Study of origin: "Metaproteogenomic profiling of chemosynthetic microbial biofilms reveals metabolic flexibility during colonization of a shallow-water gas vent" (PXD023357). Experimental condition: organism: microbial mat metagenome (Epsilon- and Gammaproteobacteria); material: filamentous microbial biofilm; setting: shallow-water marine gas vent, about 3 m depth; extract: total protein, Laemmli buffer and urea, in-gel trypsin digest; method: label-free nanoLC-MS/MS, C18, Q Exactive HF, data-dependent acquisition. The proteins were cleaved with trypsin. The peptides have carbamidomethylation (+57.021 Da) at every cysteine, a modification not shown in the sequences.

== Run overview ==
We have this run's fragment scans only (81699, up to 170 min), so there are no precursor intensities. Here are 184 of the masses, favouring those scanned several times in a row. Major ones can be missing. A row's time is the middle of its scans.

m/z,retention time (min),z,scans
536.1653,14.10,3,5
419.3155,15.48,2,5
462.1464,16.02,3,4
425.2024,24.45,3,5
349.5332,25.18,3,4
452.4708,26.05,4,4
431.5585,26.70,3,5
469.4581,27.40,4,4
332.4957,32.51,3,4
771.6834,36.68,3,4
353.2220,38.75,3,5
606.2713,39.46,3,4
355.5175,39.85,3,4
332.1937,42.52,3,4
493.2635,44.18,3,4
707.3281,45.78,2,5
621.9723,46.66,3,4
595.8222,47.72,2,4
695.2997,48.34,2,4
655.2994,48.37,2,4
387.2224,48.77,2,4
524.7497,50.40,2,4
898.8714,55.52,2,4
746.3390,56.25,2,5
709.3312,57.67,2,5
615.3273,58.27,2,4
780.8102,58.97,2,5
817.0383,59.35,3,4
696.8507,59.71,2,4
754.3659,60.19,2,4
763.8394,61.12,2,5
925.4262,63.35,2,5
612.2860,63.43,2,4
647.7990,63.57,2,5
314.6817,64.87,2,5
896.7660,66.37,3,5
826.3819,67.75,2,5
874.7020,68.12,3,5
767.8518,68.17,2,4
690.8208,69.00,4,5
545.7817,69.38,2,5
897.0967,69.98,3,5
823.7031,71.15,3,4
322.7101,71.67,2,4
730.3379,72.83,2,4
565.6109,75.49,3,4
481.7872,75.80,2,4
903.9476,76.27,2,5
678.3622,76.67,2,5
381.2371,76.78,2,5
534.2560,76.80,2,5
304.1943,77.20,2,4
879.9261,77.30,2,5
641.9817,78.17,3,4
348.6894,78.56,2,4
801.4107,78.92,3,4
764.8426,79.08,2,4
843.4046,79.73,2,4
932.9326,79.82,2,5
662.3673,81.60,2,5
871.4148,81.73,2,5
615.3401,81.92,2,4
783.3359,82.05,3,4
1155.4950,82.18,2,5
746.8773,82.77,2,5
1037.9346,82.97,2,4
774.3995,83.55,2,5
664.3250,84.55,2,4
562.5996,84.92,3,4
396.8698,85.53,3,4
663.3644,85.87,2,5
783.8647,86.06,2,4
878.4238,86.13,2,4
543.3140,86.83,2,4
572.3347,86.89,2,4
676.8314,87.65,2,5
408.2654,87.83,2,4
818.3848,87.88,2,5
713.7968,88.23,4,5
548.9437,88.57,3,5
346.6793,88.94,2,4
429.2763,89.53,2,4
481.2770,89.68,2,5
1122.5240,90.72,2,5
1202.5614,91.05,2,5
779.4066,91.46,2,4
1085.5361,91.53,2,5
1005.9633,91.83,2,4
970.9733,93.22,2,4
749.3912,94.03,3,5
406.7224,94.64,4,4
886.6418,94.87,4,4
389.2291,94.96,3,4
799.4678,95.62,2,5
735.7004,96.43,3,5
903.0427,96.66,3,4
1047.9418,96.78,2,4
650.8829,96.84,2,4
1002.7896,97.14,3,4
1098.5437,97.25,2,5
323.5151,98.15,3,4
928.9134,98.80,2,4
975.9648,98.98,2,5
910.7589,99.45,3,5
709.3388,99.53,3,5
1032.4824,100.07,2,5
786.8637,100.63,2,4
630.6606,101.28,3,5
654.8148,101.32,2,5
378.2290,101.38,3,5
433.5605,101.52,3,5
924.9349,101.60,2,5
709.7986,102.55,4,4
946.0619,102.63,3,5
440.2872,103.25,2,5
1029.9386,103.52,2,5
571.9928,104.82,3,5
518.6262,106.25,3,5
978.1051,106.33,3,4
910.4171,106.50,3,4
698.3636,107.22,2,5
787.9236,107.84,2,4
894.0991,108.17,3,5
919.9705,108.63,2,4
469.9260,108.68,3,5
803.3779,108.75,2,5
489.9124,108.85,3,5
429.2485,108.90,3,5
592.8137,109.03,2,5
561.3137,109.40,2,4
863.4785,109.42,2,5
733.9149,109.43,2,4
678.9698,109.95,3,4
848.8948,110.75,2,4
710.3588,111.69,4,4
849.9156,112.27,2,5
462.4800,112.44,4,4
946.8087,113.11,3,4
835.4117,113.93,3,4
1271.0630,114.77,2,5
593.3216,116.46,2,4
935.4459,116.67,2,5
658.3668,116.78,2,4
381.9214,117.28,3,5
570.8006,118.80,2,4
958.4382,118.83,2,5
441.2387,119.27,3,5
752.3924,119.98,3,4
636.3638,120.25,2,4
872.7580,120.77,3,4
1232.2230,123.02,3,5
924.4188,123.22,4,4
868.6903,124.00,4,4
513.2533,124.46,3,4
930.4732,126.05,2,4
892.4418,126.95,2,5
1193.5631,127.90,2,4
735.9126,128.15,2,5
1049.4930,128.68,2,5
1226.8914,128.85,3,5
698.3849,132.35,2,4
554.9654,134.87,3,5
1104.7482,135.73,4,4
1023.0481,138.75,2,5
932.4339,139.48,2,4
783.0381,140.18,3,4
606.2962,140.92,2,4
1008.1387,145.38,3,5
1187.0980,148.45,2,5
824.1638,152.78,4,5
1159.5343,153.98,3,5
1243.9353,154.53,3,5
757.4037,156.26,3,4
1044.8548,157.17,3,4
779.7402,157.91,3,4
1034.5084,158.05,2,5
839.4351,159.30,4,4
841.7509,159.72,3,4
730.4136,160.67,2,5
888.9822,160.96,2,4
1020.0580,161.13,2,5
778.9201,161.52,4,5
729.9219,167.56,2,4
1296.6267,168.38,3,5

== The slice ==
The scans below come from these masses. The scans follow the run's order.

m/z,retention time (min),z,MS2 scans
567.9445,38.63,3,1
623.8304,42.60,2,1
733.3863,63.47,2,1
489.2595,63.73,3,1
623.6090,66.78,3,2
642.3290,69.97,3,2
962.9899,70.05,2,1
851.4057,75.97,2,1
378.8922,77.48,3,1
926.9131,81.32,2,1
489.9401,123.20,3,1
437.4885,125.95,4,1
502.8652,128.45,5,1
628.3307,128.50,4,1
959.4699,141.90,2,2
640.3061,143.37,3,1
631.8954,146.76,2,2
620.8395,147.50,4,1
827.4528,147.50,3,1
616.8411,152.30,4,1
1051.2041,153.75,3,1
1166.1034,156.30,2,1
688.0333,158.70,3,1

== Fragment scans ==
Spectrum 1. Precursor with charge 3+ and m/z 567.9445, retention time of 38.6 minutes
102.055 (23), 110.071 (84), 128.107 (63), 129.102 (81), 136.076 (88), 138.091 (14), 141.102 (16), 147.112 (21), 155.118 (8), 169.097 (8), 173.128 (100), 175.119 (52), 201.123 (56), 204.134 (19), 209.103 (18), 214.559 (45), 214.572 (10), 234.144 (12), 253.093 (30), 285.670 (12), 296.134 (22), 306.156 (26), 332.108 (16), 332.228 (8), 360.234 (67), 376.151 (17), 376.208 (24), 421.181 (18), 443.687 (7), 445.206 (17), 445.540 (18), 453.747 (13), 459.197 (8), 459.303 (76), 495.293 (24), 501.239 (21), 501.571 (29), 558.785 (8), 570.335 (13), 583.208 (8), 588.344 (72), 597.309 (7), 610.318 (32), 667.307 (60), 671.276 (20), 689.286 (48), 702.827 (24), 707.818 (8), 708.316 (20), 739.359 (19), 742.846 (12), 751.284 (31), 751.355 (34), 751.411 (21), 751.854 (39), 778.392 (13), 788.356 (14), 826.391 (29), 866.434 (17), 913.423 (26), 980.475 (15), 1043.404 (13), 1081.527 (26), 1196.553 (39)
Best hit: VTPAHDTNDYEVGKR
Match confidence: confident
Other candidates: none
Assigned peaks:
- 102.055: E immonium
- 110.071: H immonium
- 136.076: Y immonium
- 141.102: PA-28 internal
- 169.097: PA internal
- 173.128: a2
- 175.119: y1
- 201.123: b2
- 209.103: AH internal
- 253.093: HD internal
- 285.670: y5-18(2+)
- 306.156: PAH internal
- 360.234: y3
- 376.208: y6(2+)
- 421.181: PAHD internal
- 459.303: y4
- 501.239: y13(3+)
- 501.571: y13(3+) 13C
- 570.335: y5-18
- 588.344: y5
- 667.307: y11(2+)
- 702.827: y12(2+)
- 742.846: y13-17(2+)
- 751.355: y13(2+)
- 751.411: y6
- 751.854: y13(2+) 13C
- 866.434: y7
- 980.475: y8
- 1081.527: y9
- 1196.553: y10

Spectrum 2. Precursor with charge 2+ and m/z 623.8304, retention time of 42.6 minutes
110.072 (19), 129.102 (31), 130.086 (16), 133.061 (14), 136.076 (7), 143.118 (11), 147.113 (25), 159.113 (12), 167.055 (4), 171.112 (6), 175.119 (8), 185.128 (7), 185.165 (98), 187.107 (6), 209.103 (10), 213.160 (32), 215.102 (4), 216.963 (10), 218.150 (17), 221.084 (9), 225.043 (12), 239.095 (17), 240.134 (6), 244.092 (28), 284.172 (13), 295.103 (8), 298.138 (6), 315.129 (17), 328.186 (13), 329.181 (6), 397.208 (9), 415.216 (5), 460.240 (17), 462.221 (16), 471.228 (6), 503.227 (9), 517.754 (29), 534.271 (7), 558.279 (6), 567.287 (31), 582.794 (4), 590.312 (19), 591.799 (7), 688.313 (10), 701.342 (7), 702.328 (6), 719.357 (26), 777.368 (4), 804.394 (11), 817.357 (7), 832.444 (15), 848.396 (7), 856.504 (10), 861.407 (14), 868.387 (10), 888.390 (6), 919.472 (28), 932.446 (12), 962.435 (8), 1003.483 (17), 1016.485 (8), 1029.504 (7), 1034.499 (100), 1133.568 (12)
Best hit: IVDSIEKDEAK
Match confidence: confident
Other candidates: none
Assigned peaks:
- 129.102: y1-18
- 130.086: y1-17
- 147.113: y1
- 185.165: a2
- 187.107: VD-28 internal
- 213.160: b2
- 215.102: VD internal
- 218.150: y2
- 328.186: b3
- 329.181: y3-18
- 397.208: b4-18
- 415.216: b4
- 460.240: y8(2+)
- 462.221: y4
- 517.754: y9(2+)
- 558.279: y10-18(2+)
- 567.287: y10(2+)
- 590.312: y5
- 701.342: y6-18
- 702.328: y6-17
- 719.357: y6
- 832.444: y7
- 919.472: y8
- 1016.485: y9-18
- 1029.504: b9
- 1034.499: y9
- 1133.568: y10

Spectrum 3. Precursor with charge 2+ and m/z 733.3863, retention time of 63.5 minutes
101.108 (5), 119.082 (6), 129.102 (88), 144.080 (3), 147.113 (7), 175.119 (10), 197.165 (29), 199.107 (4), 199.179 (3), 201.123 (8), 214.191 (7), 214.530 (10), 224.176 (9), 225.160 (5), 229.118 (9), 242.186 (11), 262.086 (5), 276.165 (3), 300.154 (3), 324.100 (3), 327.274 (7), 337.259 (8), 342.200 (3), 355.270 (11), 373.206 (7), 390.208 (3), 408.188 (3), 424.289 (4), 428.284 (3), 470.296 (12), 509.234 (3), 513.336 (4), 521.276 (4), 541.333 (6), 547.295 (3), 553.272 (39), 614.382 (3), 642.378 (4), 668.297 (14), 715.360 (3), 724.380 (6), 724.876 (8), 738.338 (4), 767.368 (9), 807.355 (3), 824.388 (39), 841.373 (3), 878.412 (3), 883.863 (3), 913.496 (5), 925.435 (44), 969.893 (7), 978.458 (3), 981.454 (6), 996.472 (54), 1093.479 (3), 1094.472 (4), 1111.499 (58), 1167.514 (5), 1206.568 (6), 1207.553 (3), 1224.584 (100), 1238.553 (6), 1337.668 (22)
Best hit: KILDATGVDYNTR
Match confidence: confident
Other candidates: none
Assigned peaks:
- 101.108: a1
- 175.119: y1
- 201.123: LD-28 internal
- 214.191: a2
- 224.176: b2-18
- 225.160: b2-17
- 229.118: LD internal
- 242.186: b2
- 276.165: y2
- 300.154: LDA internal
- 327.274: a3
- 337.259: b3-18
- 342.200: ILD internal
- 355.270: b3
- 390.208: y3
- 470.296: b4
- 513.336: a5
- 541.333: b5
- 553.272: y4
- 614.382: a6
- 642.378: b6
- 668.297: y5
- 724.380: p-18(2+)
- 724.876: p-17(2+)
- 767.368: y6
- 807.355: y7-17
- 824.388: y7
- 913.496: b9
- 925.435: y8
- 978.458: y9-18
- 996.472: y9
- 1093.479: y10-18
- 1094.472: y10-17
- 1111.499: y10
- 1206.568: y11-18
- 1207.553: y11-17
- 1224.584: y11
- 1337.668: y12

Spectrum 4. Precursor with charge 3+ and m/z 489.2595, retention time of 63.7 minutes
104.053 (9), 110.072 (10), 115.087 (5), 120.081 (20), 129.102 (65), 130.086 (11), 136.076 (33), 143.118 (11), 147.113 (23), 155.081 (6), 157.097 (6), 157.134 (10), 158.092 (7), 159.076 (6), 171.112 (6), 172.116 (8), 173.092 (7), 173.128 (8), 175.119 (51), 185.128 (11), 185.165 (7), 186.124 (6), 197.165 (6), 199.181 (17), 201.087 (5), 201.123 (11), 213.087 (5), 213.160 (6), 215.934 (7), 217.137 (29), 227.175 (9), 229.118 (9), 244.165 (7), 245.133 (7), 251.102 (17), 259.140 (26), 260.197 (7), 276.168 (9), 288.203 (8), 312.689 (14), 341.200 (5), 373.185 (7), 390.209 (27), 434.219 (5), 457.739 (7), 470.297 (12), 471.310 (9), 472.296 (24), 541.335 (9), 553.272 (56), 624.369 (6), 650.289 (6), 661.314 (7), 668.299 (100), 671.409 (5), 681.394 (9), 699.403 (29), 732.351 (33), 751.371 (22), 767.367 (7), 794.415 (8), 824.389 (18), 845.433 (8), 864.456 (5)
Same neutral mass as scan 3, at another charge and at about the same time. Recurring here: scan 3's b5, y1, y2, y3, y4, y5, y6 and y7.
Best hit: KILDATGVDYNTR
Match confidence: confident
Other candidates: none
Assigned peaks:
- 129.102: GV-28 internal
- 136.076: Y immonium
- 155.081: AT-18 internal
- 157.097: GV internal
- 158.092: y1-17
- 159.076: TG internal
- 173.092: AT internal
- 175.119: y1
- 199.181: IL-28 internal
- 201.123: LD-28 internal
- 227.175: IL internal
- 229.118: LD internal
- 259.140: y2-17
- 276.168: y2
- 312.689: b6-18(2+)
- 341.200: b7-18(2+)
- 373.185: y3-17
- 390.209: y3
- 470.297: b4
- 541.335: b5
- 553.272: y4
- 624.369: b6-18
- 650.289: y5-18
- 668.299: y5
- 671.409: a7
- 681.394: b7-18
- 699.403: b7
- 767.367: y6
- 824.389: y7

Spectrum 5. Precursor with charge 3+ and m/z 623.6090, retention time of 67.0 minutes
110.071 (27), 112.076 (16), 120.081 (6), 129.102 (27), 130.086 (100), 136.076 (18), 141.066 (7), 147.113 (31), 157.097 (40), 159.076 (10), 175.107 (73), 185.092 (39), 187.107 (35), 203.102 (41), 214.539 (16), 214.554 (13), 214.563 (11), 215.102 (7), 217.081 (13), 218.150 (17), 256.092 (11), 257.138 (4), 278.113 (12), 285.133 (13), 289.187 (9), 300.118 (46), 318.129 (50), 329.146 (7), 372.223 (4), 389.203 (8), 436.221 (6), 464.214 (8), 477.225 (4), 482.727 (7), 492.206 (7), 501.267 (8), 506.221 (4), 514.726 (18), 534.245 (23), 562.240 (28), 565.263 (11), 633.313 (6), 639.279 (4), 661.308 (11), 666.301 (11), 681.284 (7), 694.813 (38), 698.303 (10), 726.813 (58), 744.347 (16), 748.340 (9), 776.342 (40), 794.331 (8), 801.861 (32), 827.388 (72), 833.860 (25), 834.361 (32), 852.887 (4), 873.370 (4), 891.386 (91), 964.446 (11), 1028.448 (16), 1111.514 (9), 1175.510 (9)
Best hit: AQDVGGYFHPNDEM(ox)AAK selected as M+3
Match confidence: possible
Other candidates: AQ(deam)DVGGYFHPNDEM(ox)AAK selected as M+2, unlikely
A deamidated peptide is hard to tell from a heavier isotope of the unmodified one.
Assigned peaks (top candidate):
- 110.071: H immonium
- 120.081: F immonium
- 129.102: y1-18
- 130.086: y1-17
- 136.076: Y immonium
- 147.113: y1
- 218.150: y2
- 278.113: GGY internal
- 289.187: y3
- 329.146: DVGG internal
- 372.223: y4-64
- 436.221: y4
- 482.727: y9-64(2+)
- 501.267: y5-64
- 514.726: y9(2+)
- 565.263: y5
- 666.301: y12-64(2+)
- 694.813: y13-64(2+)
- 698.303: y12(2+)
- 726.813: y13(2+)
- 744.347: y14-64(2+)
- 776.342: y14(2+)
- 794.331: y7
- 801.861: y15-64(2+)
- 827.388: y8-64
- 833.860: y15(2+)
- 834.361: y15(2+) 13C
- 873.370: y8-18
- 891.386: y8
- 964.446: y9-64
- 1028.448: y9
- 1111.514: y10-64
- 1175.510: y10

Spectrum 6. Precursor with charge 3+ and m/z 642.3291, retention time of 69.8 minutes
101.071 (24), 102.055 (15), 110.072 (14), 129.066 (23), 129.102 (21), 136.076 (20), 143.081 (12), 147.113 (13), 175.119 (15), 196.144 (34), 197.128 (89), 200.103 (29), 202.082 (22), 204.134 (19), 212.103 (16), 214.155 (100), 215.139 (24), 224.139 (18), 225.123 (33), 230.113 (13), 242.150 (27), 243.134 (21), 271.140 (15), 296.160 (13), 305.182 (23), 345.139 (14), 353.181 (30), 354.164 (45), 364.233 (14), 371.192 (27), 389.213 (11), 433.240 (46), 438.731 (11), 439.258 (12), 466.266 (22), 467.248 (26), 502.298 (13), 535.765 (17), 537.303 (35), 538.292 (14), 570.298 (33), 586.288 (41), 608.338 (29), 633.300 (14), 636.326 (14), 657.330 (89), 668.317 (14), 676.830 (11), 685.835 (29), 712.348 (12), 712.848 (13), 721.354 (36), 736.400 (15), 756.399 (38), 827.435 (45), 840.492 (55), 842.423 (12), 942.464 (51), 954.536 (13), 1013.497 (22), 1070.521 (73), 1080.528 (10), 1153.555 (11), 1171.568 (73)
Best hit: QIEIAAQTGADAVSHGATGK
Match confidence: confident
Other candidates: none
Assigned peaks:
- 101.071: a1
- 102.055: E immonium
- 110.072: H immonium
- 129.066: GA internal
- 129.102: y1-18
- 143.081: AA internal
- 147.113: y1
- 200.103: AQ internal
- 204.134: y2
- 212.103: QT-18 internal
- 214.155: a2
- 215.139: IE-28 internal
- 224.139: b2-18
- 225.123: b2-17
- 230.113: QT internal
- 242.150: b2
- 243.134: IE internal
- 271.140: AAQ internal
- 305.182: y3
- 345.139: TGAD internal
- 353.181: b3-18
- 354.164: b3-17
- 371.192: b3
- 433.240: y5
- 466.266: b4-18
- 467.248: b4-17
- 535.765: y12(2+)
- 537.303: b5-18
- 538.292: b5-17
- 570.298: y6
- 586.288: y13(2+)
- 608.338: b6-18
- 636.326: p-18(3+)
- 657.330: y7
- 676.830: y15-18(2+)
- 685.835: y15(2+)
- 712.348: y16-18(2+)
- 712.848: y16-17(2+)
- 721.354: y16(2+)
- 736.400: b7-18
- 756.399: y8
- 827.435: y9
- 842.423: y18(2+)
- 942.464: y10
- 1013.497: y11
- 1070.521: y12
- 1080.528: b11-18
- 1153.555: y13-18
- 1171.568: y13

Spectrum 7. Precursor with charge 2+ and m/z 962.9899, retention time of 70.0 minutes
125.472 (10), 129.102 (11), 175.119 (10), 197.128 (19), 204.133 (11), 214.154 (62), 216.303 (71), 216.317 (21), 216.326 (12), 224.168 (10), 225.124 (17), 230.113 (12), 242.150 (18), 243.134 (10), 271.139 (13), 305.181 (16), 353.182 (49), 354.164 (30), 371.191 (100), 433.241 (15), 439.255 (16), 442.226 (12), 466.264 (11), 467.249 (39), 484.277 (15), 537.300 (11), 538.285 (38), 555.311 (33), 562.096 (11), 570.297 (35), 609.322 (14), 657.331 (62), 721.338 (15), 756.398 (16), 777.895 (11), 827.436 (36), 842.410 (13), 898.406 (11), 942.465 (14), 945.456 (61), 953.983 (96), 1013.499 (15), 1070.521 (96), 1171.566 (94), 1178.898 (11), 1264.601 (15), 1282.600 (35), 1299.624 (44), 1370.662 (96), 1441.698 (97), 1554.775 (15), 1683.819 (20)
Same neutral mass as scan 6, in a different charge state and at about the same time. Recurring here: scan 6's y7, y8, y9, y10, y11, y12, y13 and y18(2+).
Best hit: QIEIAAQTGADAVSHGATGK
Match confidence: confident
Other candidates: none
Assigned peaks:
- 129.102: y1-18
- 204.133: y2
- 214.154: a2
- 225.124: b2-17
- 230.113: QT internal
- 242.150: b2
- 243.134: IE internal
- 271.139: AAQ internal
- 305.181: y3
- 353.182: b3-18
- 354.164: b3-17
- 371.191: b3
- 433.241: y5
- 466.264: b4-18
- 467.249: b4-17
- 484.277: b4
- 537.300: b5-18
- 538.285: b5-17
- 555.311: b5
- 570.297: y6
- 609.322: b6-17
- 657.331: y7
- 756.398: y8
- 777.895: y17(2+)
- 827.436: y9
- 842.410: y18(2+)
- 942.465: y10
- 953.983: p-18(2+)
- 1013.499: y11
- 1070.521: y12
- 1171.566: y13
- 1282.600: y14-17
- 1299.624: y14
- 1370.662: y15
- 1441.698: y16
- 1554.775: y17
- 1683.819: y18

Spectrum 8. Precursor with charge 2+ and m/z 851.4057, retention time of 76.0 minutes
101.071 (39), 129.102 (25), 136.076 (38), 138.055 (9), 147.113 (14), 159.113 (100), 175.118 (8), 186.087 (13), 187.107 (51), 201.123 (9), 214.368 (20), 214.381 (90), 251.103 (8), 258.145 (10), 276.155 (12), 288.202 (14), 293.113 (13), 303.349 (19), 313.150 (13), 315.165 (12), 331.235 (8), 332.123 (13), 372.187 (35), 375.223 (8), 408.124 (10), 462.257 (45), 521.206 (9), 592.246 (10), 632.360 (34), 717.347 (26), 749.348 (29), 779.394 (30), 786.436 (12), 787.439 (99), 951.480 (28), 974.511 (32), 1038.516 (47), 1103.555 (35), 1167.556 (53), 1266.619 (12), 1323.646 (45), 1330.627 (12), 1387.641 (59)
Best hit: SVQGYESTAM(ox)GLSVEK
Match confidence: confident
Other candidates: none
Assigned peaks:
- 101.071: Q immonium
- 129.102: y1-18
- 136.076: Y immonium
- 147.113: y1
- 159.113: a2
- 186.087: QG internal
- 187.107: b2
- 201.123: LS internal
- 258.145: y2-18
- 276.155: y2
- 293.113: YE internal
- 315.165: b3
- 372.187: b4
- 375.223: y3
- 462.257: y4
- 632.360: y6
- 749.348: y14-18(2+)
- 779.394: y7
- 786.436: y8-64
- 951.480: y9
- 974.511: y10-64
- 1038.516: y10
- 1103.555: y11-64
- 1167.556: y11
- 1266.619: y12-64
- 1323.646: y13-64
- 1330.627: y12
- 1387.641: y13

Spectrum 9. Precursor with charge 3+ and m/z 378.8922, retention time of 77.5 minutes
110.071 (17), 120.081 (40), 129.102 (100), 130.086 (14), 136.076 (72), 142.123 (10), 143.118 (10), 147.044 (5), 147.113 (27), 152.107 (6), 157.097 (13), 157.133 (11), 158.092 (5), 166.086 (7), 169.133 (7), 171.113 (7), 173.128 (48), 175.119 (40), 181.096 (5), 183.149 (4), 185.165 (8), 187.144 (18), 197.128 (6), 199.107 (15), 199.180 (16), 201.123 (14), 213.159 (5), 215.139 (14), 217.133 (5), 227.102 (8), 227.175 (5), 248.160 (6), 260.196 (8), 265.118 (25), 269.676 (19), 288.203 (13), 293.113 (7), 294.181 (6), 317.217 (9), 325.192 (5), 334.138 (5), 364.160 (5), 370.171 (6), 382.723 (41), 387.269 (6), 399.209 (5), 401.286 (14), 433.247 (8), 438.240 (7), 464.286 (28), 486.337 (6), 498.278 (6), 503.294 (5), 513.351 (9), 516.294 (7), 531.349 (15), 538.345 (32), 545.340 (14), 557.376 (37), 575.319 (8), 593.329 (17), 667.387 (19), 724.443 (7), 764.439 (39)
Best hit: GVLTPEHIIR
Match confidence: confident
Other candidates: none
Assigned peaks:
- 110.071: H immonium
- 129.102: a2
- 157.097: b2
- 158.092: y1-17
- 175.119: y1
- 269.676: y4(2+)
- 288.203: y2
- 325.192: y5-18(2+)
- 364.160: PEH internal
- 382.723: y6(2+)
- 401.286: y3
- 433.247: y7(2+)
- 538.345: y4
- 667.387: y5
- 764.439: y6

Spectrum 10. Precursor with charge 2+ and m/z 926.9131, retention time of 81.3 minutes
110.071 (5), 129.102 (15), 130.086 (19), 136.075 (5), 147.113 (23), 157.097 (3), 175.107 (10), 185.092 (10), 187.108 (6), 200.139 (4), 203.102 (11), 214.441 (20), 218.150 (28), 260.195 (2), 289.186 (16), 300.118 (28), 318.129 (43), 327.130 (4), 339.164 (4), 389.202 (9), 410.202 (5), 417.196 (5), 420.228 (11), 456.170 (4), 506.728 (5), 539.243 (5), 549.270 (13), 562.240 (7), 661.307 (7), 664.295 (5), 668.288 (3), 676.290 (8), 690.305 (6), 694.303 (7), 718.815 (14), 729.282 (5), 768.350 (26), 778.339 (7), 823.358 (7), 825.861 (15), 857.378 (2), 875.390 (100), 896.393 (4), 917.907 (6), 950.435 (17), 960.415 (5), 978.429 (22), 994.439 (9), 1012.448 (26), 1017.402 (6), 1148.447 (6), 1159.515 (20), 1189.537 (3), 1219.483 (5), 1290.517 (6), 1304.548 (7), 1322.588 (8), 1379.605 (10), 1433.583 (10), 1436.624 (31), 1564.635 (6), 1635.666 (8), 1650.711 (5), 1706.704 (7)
Best hit: AQDVGGYFHPNDEMAAK selected as M+3
Match confidence: probable
Other candidates: AQ(deam)DVGGYFHPNDEMAAK selected as M+2, unlikely
A deamidated peptide is hard to tell from a heavier isotope of the unmodified one.
Assigned peaks (top candidate):
- 110.071: H immonium
- 129.102: y1-18
- 130.086: y1-17
- 136.075: Y immonium
- 147.113: y1
- 157.097: VG internal
- 200.139: y2-18
- 218.150: y2
- 289.186: y3
- 327.130: PND internal
- 420.228: y4
- 456.170: PNDE internal
- 506.728: y9(2+)
- 549.270: y5
- 664.295: y6
- 690.305: y12(2+)
- 718.815: y13(2+)
- 768.350: y14(2+)
- 778.339: y7
- 825.861: y15(2+)
- 857.378: y8-18
- 875.390: y8
- 994.439: y9-18
- 1012.448: y9
- 1159.515: y10
- 1322.588: y11
- 1379.605: y12
- 1436.624: y13
- 1650.711: y15

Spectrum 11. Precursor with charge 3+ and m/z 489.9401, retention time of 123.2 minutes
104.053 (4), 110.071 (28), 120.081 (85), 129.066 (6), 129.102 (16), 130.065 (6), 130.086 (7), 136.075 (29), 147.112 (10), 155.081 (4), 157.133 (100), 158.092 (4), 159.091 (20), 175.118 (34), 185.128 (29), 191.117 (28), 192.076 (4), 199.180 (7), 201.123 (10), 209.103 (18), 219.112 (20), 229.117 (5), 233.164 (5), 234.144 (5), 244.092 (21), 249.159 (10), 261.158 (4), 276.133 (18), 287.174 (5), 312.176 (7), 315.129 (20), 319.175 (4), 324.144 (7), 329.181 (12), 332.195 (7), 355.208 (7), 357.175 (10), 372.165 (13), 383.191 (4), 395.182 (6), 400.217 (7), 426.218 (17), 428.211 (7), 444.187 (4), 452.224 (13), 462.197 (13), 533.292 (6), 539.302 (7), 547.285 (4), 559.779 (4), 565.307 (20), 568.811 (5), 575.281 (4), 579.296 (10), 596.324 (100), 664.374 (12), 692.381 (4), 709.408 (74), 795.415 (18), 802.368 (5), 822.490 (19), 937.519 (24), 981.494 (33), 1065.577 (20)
Best hit: AIFAGADIIGINHR
Match confidence: confident
Other candidates: none
Assigned peaks:
- 110.071: H immonium
- 120.081: F immonium
- 129.066: AG internal
- 157.133: a2
- 158.092: y1-17
- 175.118: y1
- 185.128: b2
- 191.117: FA-28 internal
- 201.123: DI-28 internal
- 219.112: FA internal
- 229.117: DI internal
- 233.164: IF-28 internal
- 244.092: GAD internal
- 261.158: IF internal
- 276.133: FAG internal
- 312.176: y2
- 315.129: AGAD internal
- 332.195: b3
- 355.208: y6(2+)
- 357.175: GADI internal
- 426.218: y3
- 533.292: y10(2+)
- 539.302: y4
- 568.811: y11(2+)
- 579.296: y5-17
- 596.324: y5
- 692.381: y6-17
- 709.408: y6
- 822.490: y7
- 937.519: y8
- 1065.577: y10

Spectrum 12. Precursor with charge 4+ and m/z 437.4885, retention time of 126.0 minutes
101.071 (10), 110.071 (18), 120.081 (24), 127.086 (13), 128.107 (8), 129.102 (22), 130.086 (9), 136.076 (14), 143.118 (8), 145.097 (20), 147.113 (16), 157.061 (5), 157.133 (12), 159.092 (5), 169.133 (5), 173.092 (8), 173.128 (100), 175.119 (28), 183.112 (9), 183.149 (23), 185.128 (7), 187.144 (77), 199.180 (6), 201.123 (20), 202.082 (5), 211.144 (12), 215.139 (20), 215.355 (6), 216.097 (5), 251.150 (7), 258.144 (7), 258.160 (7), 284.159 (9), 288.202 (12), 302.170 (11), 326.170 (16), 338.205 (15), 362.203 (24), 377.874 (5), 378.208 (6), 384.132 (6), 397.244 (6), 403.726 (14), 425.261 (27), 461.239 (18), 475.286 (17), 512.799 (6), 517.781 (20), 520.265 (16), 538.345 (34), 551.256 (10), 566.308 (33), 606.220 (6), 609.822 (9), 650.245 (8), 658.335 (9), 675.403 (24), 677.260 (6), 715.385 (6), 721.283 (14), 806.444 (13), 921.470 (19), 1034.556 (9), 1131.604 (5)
Best hit: SITLNSPLDMHLHLR
Match confidence: confident
Other candidates: none
Assigned peaks:
- 110.071: H immonium
- 173.128: a2
- 175.119: y1
- 183.112: b2-18
- 183.149: PL-28 internal
- 187.144: IT-28 internal
- 201.123: b2
- 202.082: NS internal
- 211.144: PL internal
- 215.139: IT internal
- 251.150: HL internal
- 284.159: b3-18
- 288.202: y2
- 302.170: b3
- 326.170: PLD internal
- 338.205: y5(2+)
- 377.874: y9(3+)
- 378.208: y9(3+) 13C
- 384.132: DMH internal
- 397.244: b4-18
- 403.726: y6(2+)
- 425.261: y3
- 461.239: y7(2+)
- 517.781: y8(2+)
- 538.345: y4
- 566.308: y9(2+)
- 609.822: y10(2+)
- 658.335: y11-17(2+)
- 675.403: y5
- 806.444: y6
- 921.470: y7
- 1034.556: y8
- 1131.604: y9

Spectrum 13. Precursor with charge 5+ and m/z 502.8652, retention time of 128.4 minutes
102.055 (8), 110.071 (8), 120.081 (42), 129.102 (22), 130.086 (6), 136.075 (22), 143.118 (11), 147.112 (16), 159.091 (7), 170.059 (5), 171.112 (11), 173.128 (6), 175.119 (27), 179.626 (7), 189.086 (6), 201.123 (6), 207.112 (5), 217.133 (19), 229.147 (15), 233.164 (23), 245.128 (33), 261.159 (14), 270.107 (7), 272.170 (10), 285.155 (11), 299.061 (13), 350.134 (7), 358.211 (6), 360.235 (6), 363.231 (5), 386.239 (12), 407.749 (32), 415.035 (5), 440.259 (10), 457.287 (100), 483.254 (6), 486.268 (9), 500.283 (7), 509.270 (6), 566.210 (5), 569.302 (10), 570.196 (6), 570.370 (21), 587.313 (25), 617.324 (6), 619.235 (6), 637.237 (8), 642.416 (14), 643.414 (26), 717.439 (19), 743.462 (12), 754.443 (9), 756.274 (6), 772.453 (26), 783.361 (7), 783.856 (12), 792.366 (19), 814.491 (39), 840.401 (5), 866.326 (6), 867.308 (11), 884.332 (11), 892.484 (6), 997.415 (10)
Best hit: KSGINSLQWHMGEDIPFIPGKR
Match confidence: probable
Other candidates: none
Assigned peaks:
- 102.055: E immonium
- 110.071: H immonium
- 120.081: F immonium
- 143.118: GI-28 internal
- 159.091: W immonium
- 171.112: GI internal
- 173.128: SL-28 internal
- 175.119: y1
- 201.123: SL internal
- 217.133: PF-28 internal
- 229.147: y4(2+)
- 233.164: FI-28 internal
- 245.128: PF internal
- 261.159: FI internal
- 272.170: y7(3+)
- 285.155: b6-18(2+)
- 358.211: IPF internal
- 360.235: y3
- 386.239: b4
- 407.749: y7(2+)
- 440.259: y4-17
- 457.287: y4
- 483.254: b5-17
- 500.283: b5
- 569.302: b6-18
- 570.370: y5
- 587.313: b6
- 717.439: y6
- 783.361: b14-18(2+)
- 783.856: b14-17(2+)
- 792.366: b14(2+)
- 814.491: y7
- 840.401: b15-17(2+)

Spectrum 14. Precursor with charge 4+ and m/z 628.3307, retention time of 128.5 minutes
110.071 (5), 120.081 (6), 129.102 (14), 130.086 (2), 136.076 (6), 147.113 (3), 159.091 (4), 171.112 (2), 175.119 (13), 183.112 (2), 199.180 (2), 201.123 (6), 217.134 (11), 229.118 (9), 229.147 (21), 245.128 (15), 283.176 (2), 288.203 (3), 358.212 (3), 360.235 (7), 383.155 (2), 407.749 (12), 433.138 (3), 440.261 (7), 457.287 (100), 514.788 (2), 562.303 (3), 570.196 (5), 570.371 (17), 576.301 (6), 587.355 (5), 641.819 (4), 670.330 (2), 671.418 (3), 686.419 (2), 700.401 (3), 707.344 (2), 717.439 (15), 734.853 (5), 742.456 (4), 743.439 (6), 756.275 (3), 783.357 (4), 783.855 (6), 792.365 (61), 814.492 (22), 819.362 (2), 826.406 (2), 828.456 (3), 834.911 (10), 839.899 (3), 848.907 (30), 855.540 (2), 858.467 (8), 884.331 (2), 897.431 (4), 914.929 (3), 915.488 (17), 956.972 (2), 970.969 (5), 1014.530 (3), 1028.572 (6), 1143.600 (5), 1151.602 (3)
Same neutral mass as scan 13, at another charge and at about the same time. Recurring here: scan 13's y1, y3, y4, y4(2+), y5, y6, y7 and y7(2+).
Best hit: KSGINSLQWHMGEDIPFIPGKR
Match confidence: confident
Other candidates: none
Assigned peaks:
- 110.071: H immonium
- 120.081: F immonium
- 159.091: W immonium
- 171.112: GI internal
- 175.119: y1
- 183.112: SL-18 internal
- 201.123: SL internal
- 217.134: PF-28 internal
- 229.118: DI internal
- 229.147: y4(2+)
- 245.128: PF internal
- 283.176: PGK internal
- 358.212: IPF internal
- 360.235: y3
- 407.749: y7(2+)
- 433.138: MGED internal
- 440.261: y4-17
- 457.287: y4
- 570.371: y5
- 576.301: b10(2+)
- 641.819: b11(2+)
- 670.330: b12(2+)
- 700.401: b7
- 717.439: y6
- 734.853: b13(2+)
- 783.357: b14-18(2+)
- 783.855: b14-17(2+)
- 792.365: b14(2+)
- 814.492: y7
- 828.456: b8
- 839.899: b15-18(2+)
- 848.907: b15(2+)
- 897.431: b16(2+)
- 970.969: b17(2+)
- 1014.530: b9
- 1151.602: b10

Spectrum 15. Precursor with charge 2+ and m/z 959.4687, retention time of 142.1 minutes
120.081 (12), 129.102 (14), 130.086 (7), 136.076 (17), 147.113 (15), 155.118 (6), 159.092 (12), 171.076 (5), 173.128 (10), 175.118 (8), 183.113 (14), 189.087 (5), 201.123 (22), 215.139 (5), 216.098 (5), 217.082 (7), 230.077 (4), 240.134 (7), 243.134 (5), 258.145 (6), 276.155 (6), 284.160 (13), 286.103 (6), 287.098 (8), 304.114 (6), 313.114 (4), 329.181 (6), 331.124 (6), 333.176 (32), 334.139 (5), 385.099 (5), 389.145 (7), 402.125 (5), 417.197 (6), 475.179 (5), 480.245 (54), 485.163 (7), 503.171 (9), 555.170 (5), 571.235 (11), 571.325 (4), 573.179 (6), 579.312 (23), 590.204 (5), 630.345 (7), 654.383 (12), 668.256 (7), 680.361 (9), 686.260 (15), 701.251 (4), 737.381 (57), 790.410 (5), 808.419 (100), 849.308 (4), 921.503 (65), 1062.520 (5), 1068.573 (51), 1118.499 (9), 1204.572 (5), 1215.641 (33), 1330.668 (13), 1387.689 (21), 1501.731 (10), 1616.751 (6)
Best hit: VSTENGDFFIAGTVFGEK
Match confidence: probable
Other candidates: VTSENGDFFIAGTVFGEK, unlikely
The peaks leave doubt about the order of one residue pair.
Assigned peaks (top candidate):
- 120.081: F immonium
- 129.102: y1-18
- 130.086: y1-17
- 147.113: y1
- 171.076: ST-18 internal
- 173.128: TV-28 internal
- 183.113: TV-18 internal
- 189.087: ST internal
- 201.123: TV internal
- 258.145: y2-18
- 276.155: y2
- 287.098: NGD internal
- 329.181: AGTV internal
- 333.176: y3
- 334.139: FGE internal
- 417.197: b4
- 480.245: y4
- 571.235: b6-17
- 579.312: y5
- 680.361: y6
- 686.260: b7-17
- 737.381: y7
- 790.410: y8-18
- 808.419: y8
- 921.503: y9
- 1068.573: y10
- 1215.641: y11
- 1330.668: y12
- 1387.689: y13
- 1501.731: y14

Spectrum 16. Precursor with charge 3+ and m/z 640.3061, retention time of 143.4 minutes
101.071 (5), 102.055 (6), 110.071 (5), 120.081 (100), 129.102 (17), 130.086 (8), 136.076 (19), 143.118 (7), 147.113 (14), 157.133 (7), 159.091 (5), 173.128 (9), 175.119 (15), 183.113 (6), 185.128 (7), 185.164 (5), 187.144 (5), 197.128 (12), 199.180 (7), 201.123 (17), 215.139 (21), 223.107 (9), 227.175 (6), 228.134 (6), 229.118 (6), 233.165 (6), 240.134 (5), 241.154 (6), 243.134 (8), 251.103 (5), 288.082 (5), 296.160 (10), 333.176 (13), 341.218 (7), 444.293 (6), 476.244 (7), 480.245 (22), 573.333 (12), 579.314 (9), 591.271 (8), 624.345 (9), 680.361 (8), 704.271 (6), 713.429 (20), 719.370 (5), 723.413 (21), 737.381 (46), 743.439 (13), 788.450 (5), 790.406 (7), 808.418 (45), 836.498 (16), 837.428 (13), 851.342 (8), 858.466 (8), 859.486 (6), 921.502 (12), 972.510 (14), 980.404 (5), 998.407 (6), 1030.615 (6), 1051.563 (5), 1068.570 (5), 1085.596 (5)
Against scan 15, the neutral mass is about 0.97 Da heavier. The peaks in common include that scan's y3, y4, y5, y6, y7, y8, y9 and y10.
Best hit: VSTEN(deam)GDFFIAGTVFGEK
Match confidence: probable
Other candidates: none
Assigned peaks:
- 102.055: E immonium
- 120.081: F immonium
- 129.102: y1-18
- 130.086: y1-17
- 147.113: y1
- 157.133: IA-28 internal
- 173.128: TV-28 internal
- 183.113: TV-18 internal
- 185.128: IA internal
- 201.123: TV internal
- 288.082: N(deam)GD internal
- 333.176: y3
- 480.245: y4
- 579.314: y5
- 680.361: y6
- 704.271: b7
- 719.370: y7-18
- 737.381: y7
- 790.406: y8-18
- 808.418: y8
- 851.342: b8
- 921.502: y9
- 980.404: b9-18
- 998.407: b9
- 1068.570: y10

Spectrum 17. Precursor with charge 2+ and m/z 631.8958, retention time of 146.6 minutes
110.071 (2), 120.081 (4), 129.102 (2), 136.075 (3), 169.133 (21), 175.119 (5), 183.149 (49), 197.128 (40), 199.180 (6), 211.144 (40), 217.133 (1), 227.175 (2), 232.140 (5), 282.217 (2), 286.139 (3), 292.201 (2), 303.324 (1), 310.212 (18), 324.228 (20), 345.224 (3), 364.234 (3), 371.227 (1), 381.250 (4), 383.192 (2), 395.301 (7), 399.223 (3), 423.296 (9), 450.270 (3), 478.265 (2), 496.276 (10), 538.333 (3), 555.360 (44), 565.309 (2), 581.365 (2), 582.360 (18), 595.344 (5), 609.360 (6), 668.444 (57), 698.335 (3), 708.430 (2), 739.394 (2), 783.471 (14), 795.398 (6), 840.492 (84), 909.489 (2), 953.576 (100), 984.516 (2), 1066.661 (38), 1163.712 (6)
Best hit: IPVLGDIPLLGR
Match confidence: confident
Other candidates: none
Assigned peaks:
- 169.133: PV-28 internal
- 175.119: y1
- 183.149: a2
- 197.128: PV internal
- 211.144: b2
- 232.140: y2
- 282.217: a3
- 286.139: LGD internal
- 292.201: b3-18
- 310.212: b3
- 324.228: IPL internal
- 345.224: y3
- 381.250: PLLG internal
- 383.192: GDIP internal
- 395.301: a4
- 399.223: LGDI internal
- 423.296: b4
- 538.333: y5-17
- 555.360: y5
- 595.344: b6
- 668.444: y6
- 708.430: b7
- 783.471: y7
- 840.492: y8
- 953.576: y9
Apparently also in the isolation window: LLHPFMPFITENLYR (3+), giving b2 227.175, b3 364.234, y4 565.309, b6 739.394, y6 795.398

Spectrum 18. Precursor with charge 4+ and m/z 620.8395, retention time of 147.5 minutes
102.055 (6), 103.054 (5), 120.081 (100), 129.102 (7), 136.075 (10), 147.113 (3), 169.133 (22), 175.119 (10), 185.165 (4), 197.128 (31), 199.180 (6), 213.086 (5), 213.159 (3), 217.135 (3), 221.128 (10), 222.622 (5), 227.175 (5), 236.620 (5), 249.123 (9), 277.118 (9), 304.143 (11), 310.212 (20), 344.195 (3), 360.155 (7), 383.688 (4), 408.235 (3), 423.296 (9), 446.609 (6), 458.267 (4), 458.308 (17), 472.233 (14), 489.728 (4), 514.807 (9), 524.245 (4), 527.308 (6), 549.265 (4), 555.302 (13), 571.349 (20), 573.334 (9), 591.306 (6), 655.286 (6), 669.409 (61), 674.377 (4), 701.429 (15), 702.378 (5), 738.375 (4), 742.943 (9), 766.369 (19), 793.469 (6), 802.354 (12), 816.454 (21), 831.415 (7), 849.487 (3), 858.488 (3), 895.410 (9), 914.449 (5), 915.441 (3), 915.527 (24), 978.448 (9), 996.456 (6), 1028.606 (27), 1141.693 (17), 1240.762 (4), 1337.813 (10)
Best hit: RM(ox)PAFFETFPVILVDKDGIIR
Match confidence: confident
Other candidates: none
Assigned peaks:
- 102.055: E immonium
- 120.081: F immonium
- 169.133: PV-28 internal
- 175.119: y1
- 185.165: VI-28 internal
- 197.128: PV internal
- 199.180: IL-28 internal
- 213.159: VI internal
- 221.128: TF-28 internal
- 227.175: IL internal
- 236.620: b4(2+)
- 249.123: TF internal
- 277.118: FE internal
- 304.143: b2
- 310.212: PVI internal
- 344.195: FPV internal
- 383.688: b6(2+)
- 408.235: b4-64
- 423.296: PVIL internal
- 446.609: y12(3+)
- 458.267: y8(2+)
- 458.308: y4
- 472.233: b4
- 489.728: b8-18(2+)
- 514.807: y9(2+)
- 555.302: b5-64
- 571.349: y10(2+)
- 573.334: y5
- 669.409: y12(2+)
- 701.429: y6
- 738.375: a6
- 742.943: y13(2+)
- 766.369: b6
- 793.469: y14(2+)
- 816.454: y7
- 831.415: b7-64
- 895.410: b7
- 915.527: y8
- 978.448: b8-18
- 996.456: b8
- 1028.606: y9
- 1141.693: y10
- 1240.762: y11
- 1337.813: y12

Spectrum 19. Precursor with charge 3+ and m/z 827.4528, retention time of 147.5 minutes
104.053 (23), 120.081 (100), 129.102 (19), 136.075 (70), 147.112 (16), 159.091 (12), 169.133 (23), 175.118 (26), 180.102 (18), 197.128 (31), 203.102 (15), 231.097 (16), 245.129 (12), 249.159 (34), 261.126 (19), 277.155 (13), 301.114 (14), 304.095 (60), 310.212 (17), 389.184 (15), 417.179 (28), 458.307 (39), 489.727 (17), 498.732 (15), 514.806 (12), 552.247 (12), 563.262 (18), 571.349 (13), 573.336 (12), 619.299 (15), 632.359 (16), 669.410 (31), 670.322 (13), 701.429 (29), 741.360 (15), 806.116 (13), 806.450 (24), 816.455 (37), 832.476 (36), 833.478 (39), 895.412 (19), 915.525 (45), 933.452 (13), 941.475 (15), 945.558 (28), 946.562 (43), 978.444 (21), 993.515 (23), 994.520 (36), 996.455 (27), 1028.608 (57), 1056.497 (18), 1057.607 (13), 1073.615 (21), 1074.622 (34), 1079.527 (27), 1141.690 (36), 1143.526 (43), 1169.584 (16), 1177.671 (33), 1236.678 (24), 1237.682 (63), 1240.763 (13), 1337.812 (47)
Same neutral mass as scan 18, in a different charge state and at about the same time. Recurring here: scan 18's y8, y9, y9(2+), y10, y10(2+), y11, y12 and y12(2+).
Best hit: RM(ox)PAFFETFPVILVDKDGIIR
Match confidence: confident
Other candidates: none
Assigned peaks:
- 104.053: M immonium
- 120.081: F immonium
- 169.133: PV-28 internal
- 175.118: y1
- 197.128: PV internal
- 203.102: ET-28 internal
- 231.097: ET internal
- 245.129: FP internal
- 310.212: PVI internal
- 458.307: y4
- 489.727: b8-18(2+)
- 498.732: b8(2+)
- 514.806: y9(2+)
- 563.262: b9-18(2+)
- 571.349: y10(2+)
- 573.336: y5
- 619.299: b5
- 669.410: y12(2+)
- 670.322: b11(2+)
- 701.429: y6
- 806.116: p-64(3+)
- 806.450: p-64(3+) 13C
- 816.455: y7
- 895.412: b7
- 915.525: y8
- 978.444: b8-18
- 996.455: b8
- 1028.608: y9
- 1079.527: b9-64
- 1141.690: y10
- 1143.526: b9
- 1240.763: y11
- 1337.812: y12

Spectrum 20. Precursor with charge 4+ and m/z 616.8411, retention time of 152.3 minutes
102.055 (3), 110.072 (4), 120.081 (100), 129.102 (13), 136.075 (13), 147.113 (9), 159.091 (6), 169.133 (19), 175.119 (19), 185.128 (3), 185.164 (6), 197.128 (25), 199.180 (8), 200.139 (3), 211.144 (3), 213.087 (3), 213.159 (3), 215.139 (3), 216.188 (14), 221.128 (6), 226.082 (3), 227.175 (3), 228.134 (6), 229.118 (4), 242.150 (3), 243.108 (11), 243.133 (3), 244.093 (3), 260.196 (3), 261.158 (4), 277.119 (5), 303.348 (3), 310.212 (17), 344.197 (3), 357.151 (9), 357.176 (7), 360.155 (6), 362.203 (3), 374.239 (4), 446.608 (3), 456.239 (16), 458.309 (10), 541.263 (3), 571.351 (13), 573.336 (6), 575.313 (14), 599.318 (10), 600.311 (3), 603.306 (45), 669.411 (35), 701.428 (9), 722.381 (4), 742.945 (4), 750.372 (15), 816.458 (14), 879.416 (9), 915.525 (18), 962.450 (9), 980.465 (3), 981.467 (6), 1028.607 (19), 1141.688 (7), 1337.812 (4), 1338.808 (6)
Against scan 18, the neutral mass is about 15.99 Da lighter. The peaks in common include that scan's y8, y9, y10, y10(2+), y12, y12(2+), y12(3+) and y13(2+). Shifted by that mass: scan 18's b4 to 456.239, b6 to 750.372, b7 to 879.416, b8 to 980.465.
Best hit: RMPAFFETFPVILVDKDGIIR
Match confidence: confident
Other candidates: none
Assigned peaks:
- 102.055: E immonium
- 120.081: F immonium
- 169.133: PV-28 internal
- 175.119: y1
- 185.164: VI-28 internal
- 197.128: PV internal
- 199.180: IL-28 internal
- 213.159: VI internal
- 227.175: IL internal
- 277.119: FE internal
- 310.212: PVI internal
- 344.197: FPV internal
- 446.608: y12(3+)
- 456.239: b4
- 458.309: y4
- 571.351: y10(2+)
- 573.336: y5
- 575.313: a5
- 603.306: b5
- 669.411: y12(2+)
- 701.428: y6
- 722.381: a6
- 742.945: y13(2+)
- 750.372: b6
- 816.458: y7
- 879.416: b7
- 915.525: y8
- 962.450: b8-18
- 980.465: b8
- 1028.607: y9
- 1141.688: y10
- 1337.812: y12

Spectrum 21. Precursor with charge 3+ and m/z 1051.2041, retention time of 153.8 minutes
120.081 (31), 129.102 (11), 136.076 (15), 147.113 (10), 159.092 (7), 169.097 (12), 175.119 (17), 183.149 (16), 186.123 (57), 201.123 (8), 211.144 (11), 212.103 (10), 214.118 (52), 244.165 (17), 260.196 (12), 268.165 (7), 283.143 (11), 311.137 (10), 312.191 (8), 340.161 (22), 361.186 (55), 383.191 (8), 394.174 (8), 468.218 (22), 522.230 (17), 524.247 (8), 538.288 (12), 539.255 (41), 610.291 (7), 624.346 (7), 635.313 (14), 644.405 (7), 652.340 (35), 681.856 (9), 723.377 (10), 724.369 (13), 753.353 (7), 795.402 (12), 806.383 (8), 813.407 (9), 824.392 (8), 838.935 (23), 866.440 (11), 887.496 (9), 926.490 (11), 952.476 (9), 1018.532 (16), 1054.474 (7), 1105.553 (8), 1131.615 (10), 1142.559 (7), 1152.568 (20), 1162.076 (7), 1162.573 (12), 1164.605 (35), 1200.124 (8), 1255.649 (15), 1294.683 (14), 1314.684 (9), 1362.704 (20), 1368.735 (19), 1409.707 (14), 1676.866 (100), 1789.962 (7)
Best hit: no confident match

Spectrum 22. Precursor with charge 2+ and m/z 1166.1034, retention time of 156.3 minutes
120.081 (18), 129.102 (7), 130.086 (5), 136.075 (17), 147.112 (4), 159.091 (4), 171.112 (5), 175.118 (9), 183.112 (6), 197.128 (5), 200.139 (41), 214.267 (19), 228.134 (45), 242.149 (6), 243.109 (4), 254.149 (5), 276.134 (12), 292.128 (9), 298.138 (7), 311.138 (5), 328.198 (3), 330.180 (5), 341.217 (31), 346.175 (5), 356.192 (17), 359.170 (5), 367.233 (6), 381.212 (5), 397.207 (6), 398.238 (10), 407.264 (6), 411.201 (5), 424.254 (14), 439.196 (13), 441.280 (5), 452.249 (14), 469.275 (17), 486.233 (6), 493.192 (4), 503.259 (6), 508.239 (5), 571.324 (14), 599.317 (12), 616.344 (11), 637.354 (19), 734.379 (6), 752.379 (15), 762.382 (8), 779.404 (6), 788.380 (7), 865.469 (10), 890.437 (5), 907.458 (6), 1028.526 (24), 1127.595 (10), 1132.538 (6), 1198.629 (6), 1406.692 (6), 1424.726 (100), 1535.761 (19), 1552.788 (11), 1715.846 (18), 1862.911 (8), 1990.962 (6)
Best hit: NLIGAFYQPEAVYIDTEFLK
Match confidence: confident
Other candidates: none
Assigned peaks:
- 120.081: F immonium
- 129.102: y1-18
- 130.086: y1-17
- 136.075: Y immonium
- 147.112: y1
- 171.112: IG internal
- 200.139: a2
- 228.134: b2
- 242.149: IGA internal
- 276.134: GAF internal
- 292.128: YQ internal
- 298.138: PEA internal
- 311.138: FY internal
- 341.217: b3
- 381.212: b4-17
- 397.207: PEAV internal
- 398.238: b4
- 407.264: y3
- 439.196: FYQ internal
- 441.280: a5
- 452.249: b5-17
- 469.275: b5
- 493.192: DTEF internal
- 599.317: b6-17
- 616.344: b6
- 637.354: y5
- 752.379: y6
- 762.382: b7-17
- 779.404: b7
- 865.469: y7
- 890.437: b8-17
- 907.458: b8
- 1028.526: y8
- 1127.595: y9
- 1198.629: y10
- 1424.726: y12
- 1535.761: y13-17
- 1552.788: y13
- 1715.846: y14
- 1862.911: y15
- 1990.962: y17

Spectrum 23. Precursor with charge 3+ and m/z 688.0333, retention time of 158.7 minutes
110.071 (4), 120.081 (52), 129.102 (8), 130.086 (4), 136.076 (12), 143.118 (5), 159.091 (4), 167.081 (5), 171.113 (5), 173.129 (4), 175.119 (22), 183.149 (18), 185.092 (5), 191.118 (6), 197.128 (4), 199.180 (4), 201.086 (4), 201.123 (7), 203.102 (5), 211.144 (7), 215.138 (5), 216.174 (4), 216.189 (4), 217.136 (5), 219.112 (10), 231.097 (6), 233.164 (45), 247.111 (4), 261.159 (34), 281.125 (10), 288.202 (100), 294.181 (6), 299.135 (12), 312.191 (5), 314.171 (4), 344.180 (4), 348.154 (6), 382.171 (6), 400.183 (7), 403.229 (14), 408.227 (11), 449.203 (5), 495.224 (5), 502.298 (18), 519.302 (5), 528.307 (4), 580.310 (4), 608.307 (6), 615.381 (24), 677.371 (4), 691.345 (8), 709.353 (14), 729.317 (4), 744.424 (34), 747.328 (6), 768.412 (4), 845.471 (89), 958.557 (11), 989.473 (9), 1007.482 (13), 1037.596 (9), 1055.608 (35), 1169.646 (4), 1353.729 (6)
Best hit: LFFAETPSNPLTELVDIR
Match confidence: confident
Other candidates: none
Assigned peaks:
- 120.081: F immonium
- 167.081: PS-18 internal
- 175.119: y1
- 183.149: PL-28 internal
- 185.092: PS internal
- 191.118: FA-28 internal
- 197.128: LT-18 internal
- 201.086: AE internal
- 203.102: ET-28 internal
- 211.144: PL internal
- 215.138: LT internal
- 219.112: FA internal
- 231.097: ET internal
- 233.164: a2
- 261.159: b2
- 281.125: PSN-18 internal
- 288.202: y2
- 294.181: PLT-18 internal
- 299.135: PSN internal
- 312.191: PLT internal
- 344.180: LTE internal
- 348.154: FAE internal
- 400.183: TPSN internal
- 403.229: y3
- 408.227: b3
- 449.203: FAET internal
- 495.224: FFAE internal
- 502.298: y4
- 519.302: y9-18(2+)
- 528.307: y9(2+)
- 580.310: a5
- 608.307: b5
- 615.381: y5
- 677.371: y12(2+)
- 691.345: b6-18
- 709.353: b6
- 744.424: y6
- 845.471: y7
- 958.557: y8
- 989.473: b9-18
- 1007.482: b9
- 1037.596: y9-18
- 1055.608: y9
- 1169.646: y10
- 1353.729: y12

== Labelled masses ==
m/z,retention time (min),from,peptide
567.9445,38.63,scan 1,VTPAHDTNDYEVGKR
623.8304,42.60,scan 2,IVDSIEKDEAK
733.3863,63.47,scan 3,KILDATGVDYNTR
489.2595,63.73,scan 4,KILDATGVDYNTR
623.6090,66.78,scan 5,AQDVGGYFHPNDEM(ox)AAK selected as M+3 (uncertain)
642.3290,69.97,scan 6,QIEIAAQTGADAVSHGATGK
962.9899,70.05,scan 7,QIEIAAQTGADAVSHGATGK
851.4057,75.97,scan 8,SVQGYESTAM(ox)GLSVEK
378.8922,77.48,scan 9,GVLTPEHIIR
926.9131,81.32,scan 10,AQDVGGYFHPNDEMAAK selected as M+3
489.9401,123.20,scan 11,AIFAGADIIGINHR
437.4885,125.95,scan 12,SITLNSPLDMHLHLR
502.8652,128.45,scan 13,KSGINSLQWHMGEDIPFIPGKR
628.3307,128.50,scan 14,KSGINSLQWHMGEDIPFIPGKR
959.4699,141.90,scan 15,VSTENGDFFIAGTVFGEK
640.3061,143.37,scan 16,VSTEN(deam)GDFFIAGTVFGEK
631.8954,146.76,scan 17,IPVLGDIPLLGR
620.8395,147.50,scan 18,RM(ox)PAFFETFPVILVDKDGIIR
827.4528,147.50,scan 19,RM(ox)PAFFETFPVILVDKDGIIR
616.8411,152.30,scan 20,RMPAFFETFPVILVDKDGIIR
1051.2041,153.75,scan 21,unknown
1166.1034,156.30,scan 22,NLIGAFYQPEAVYIDTEFLK
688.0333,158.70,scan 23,LFFAETPSNPLTELVDIR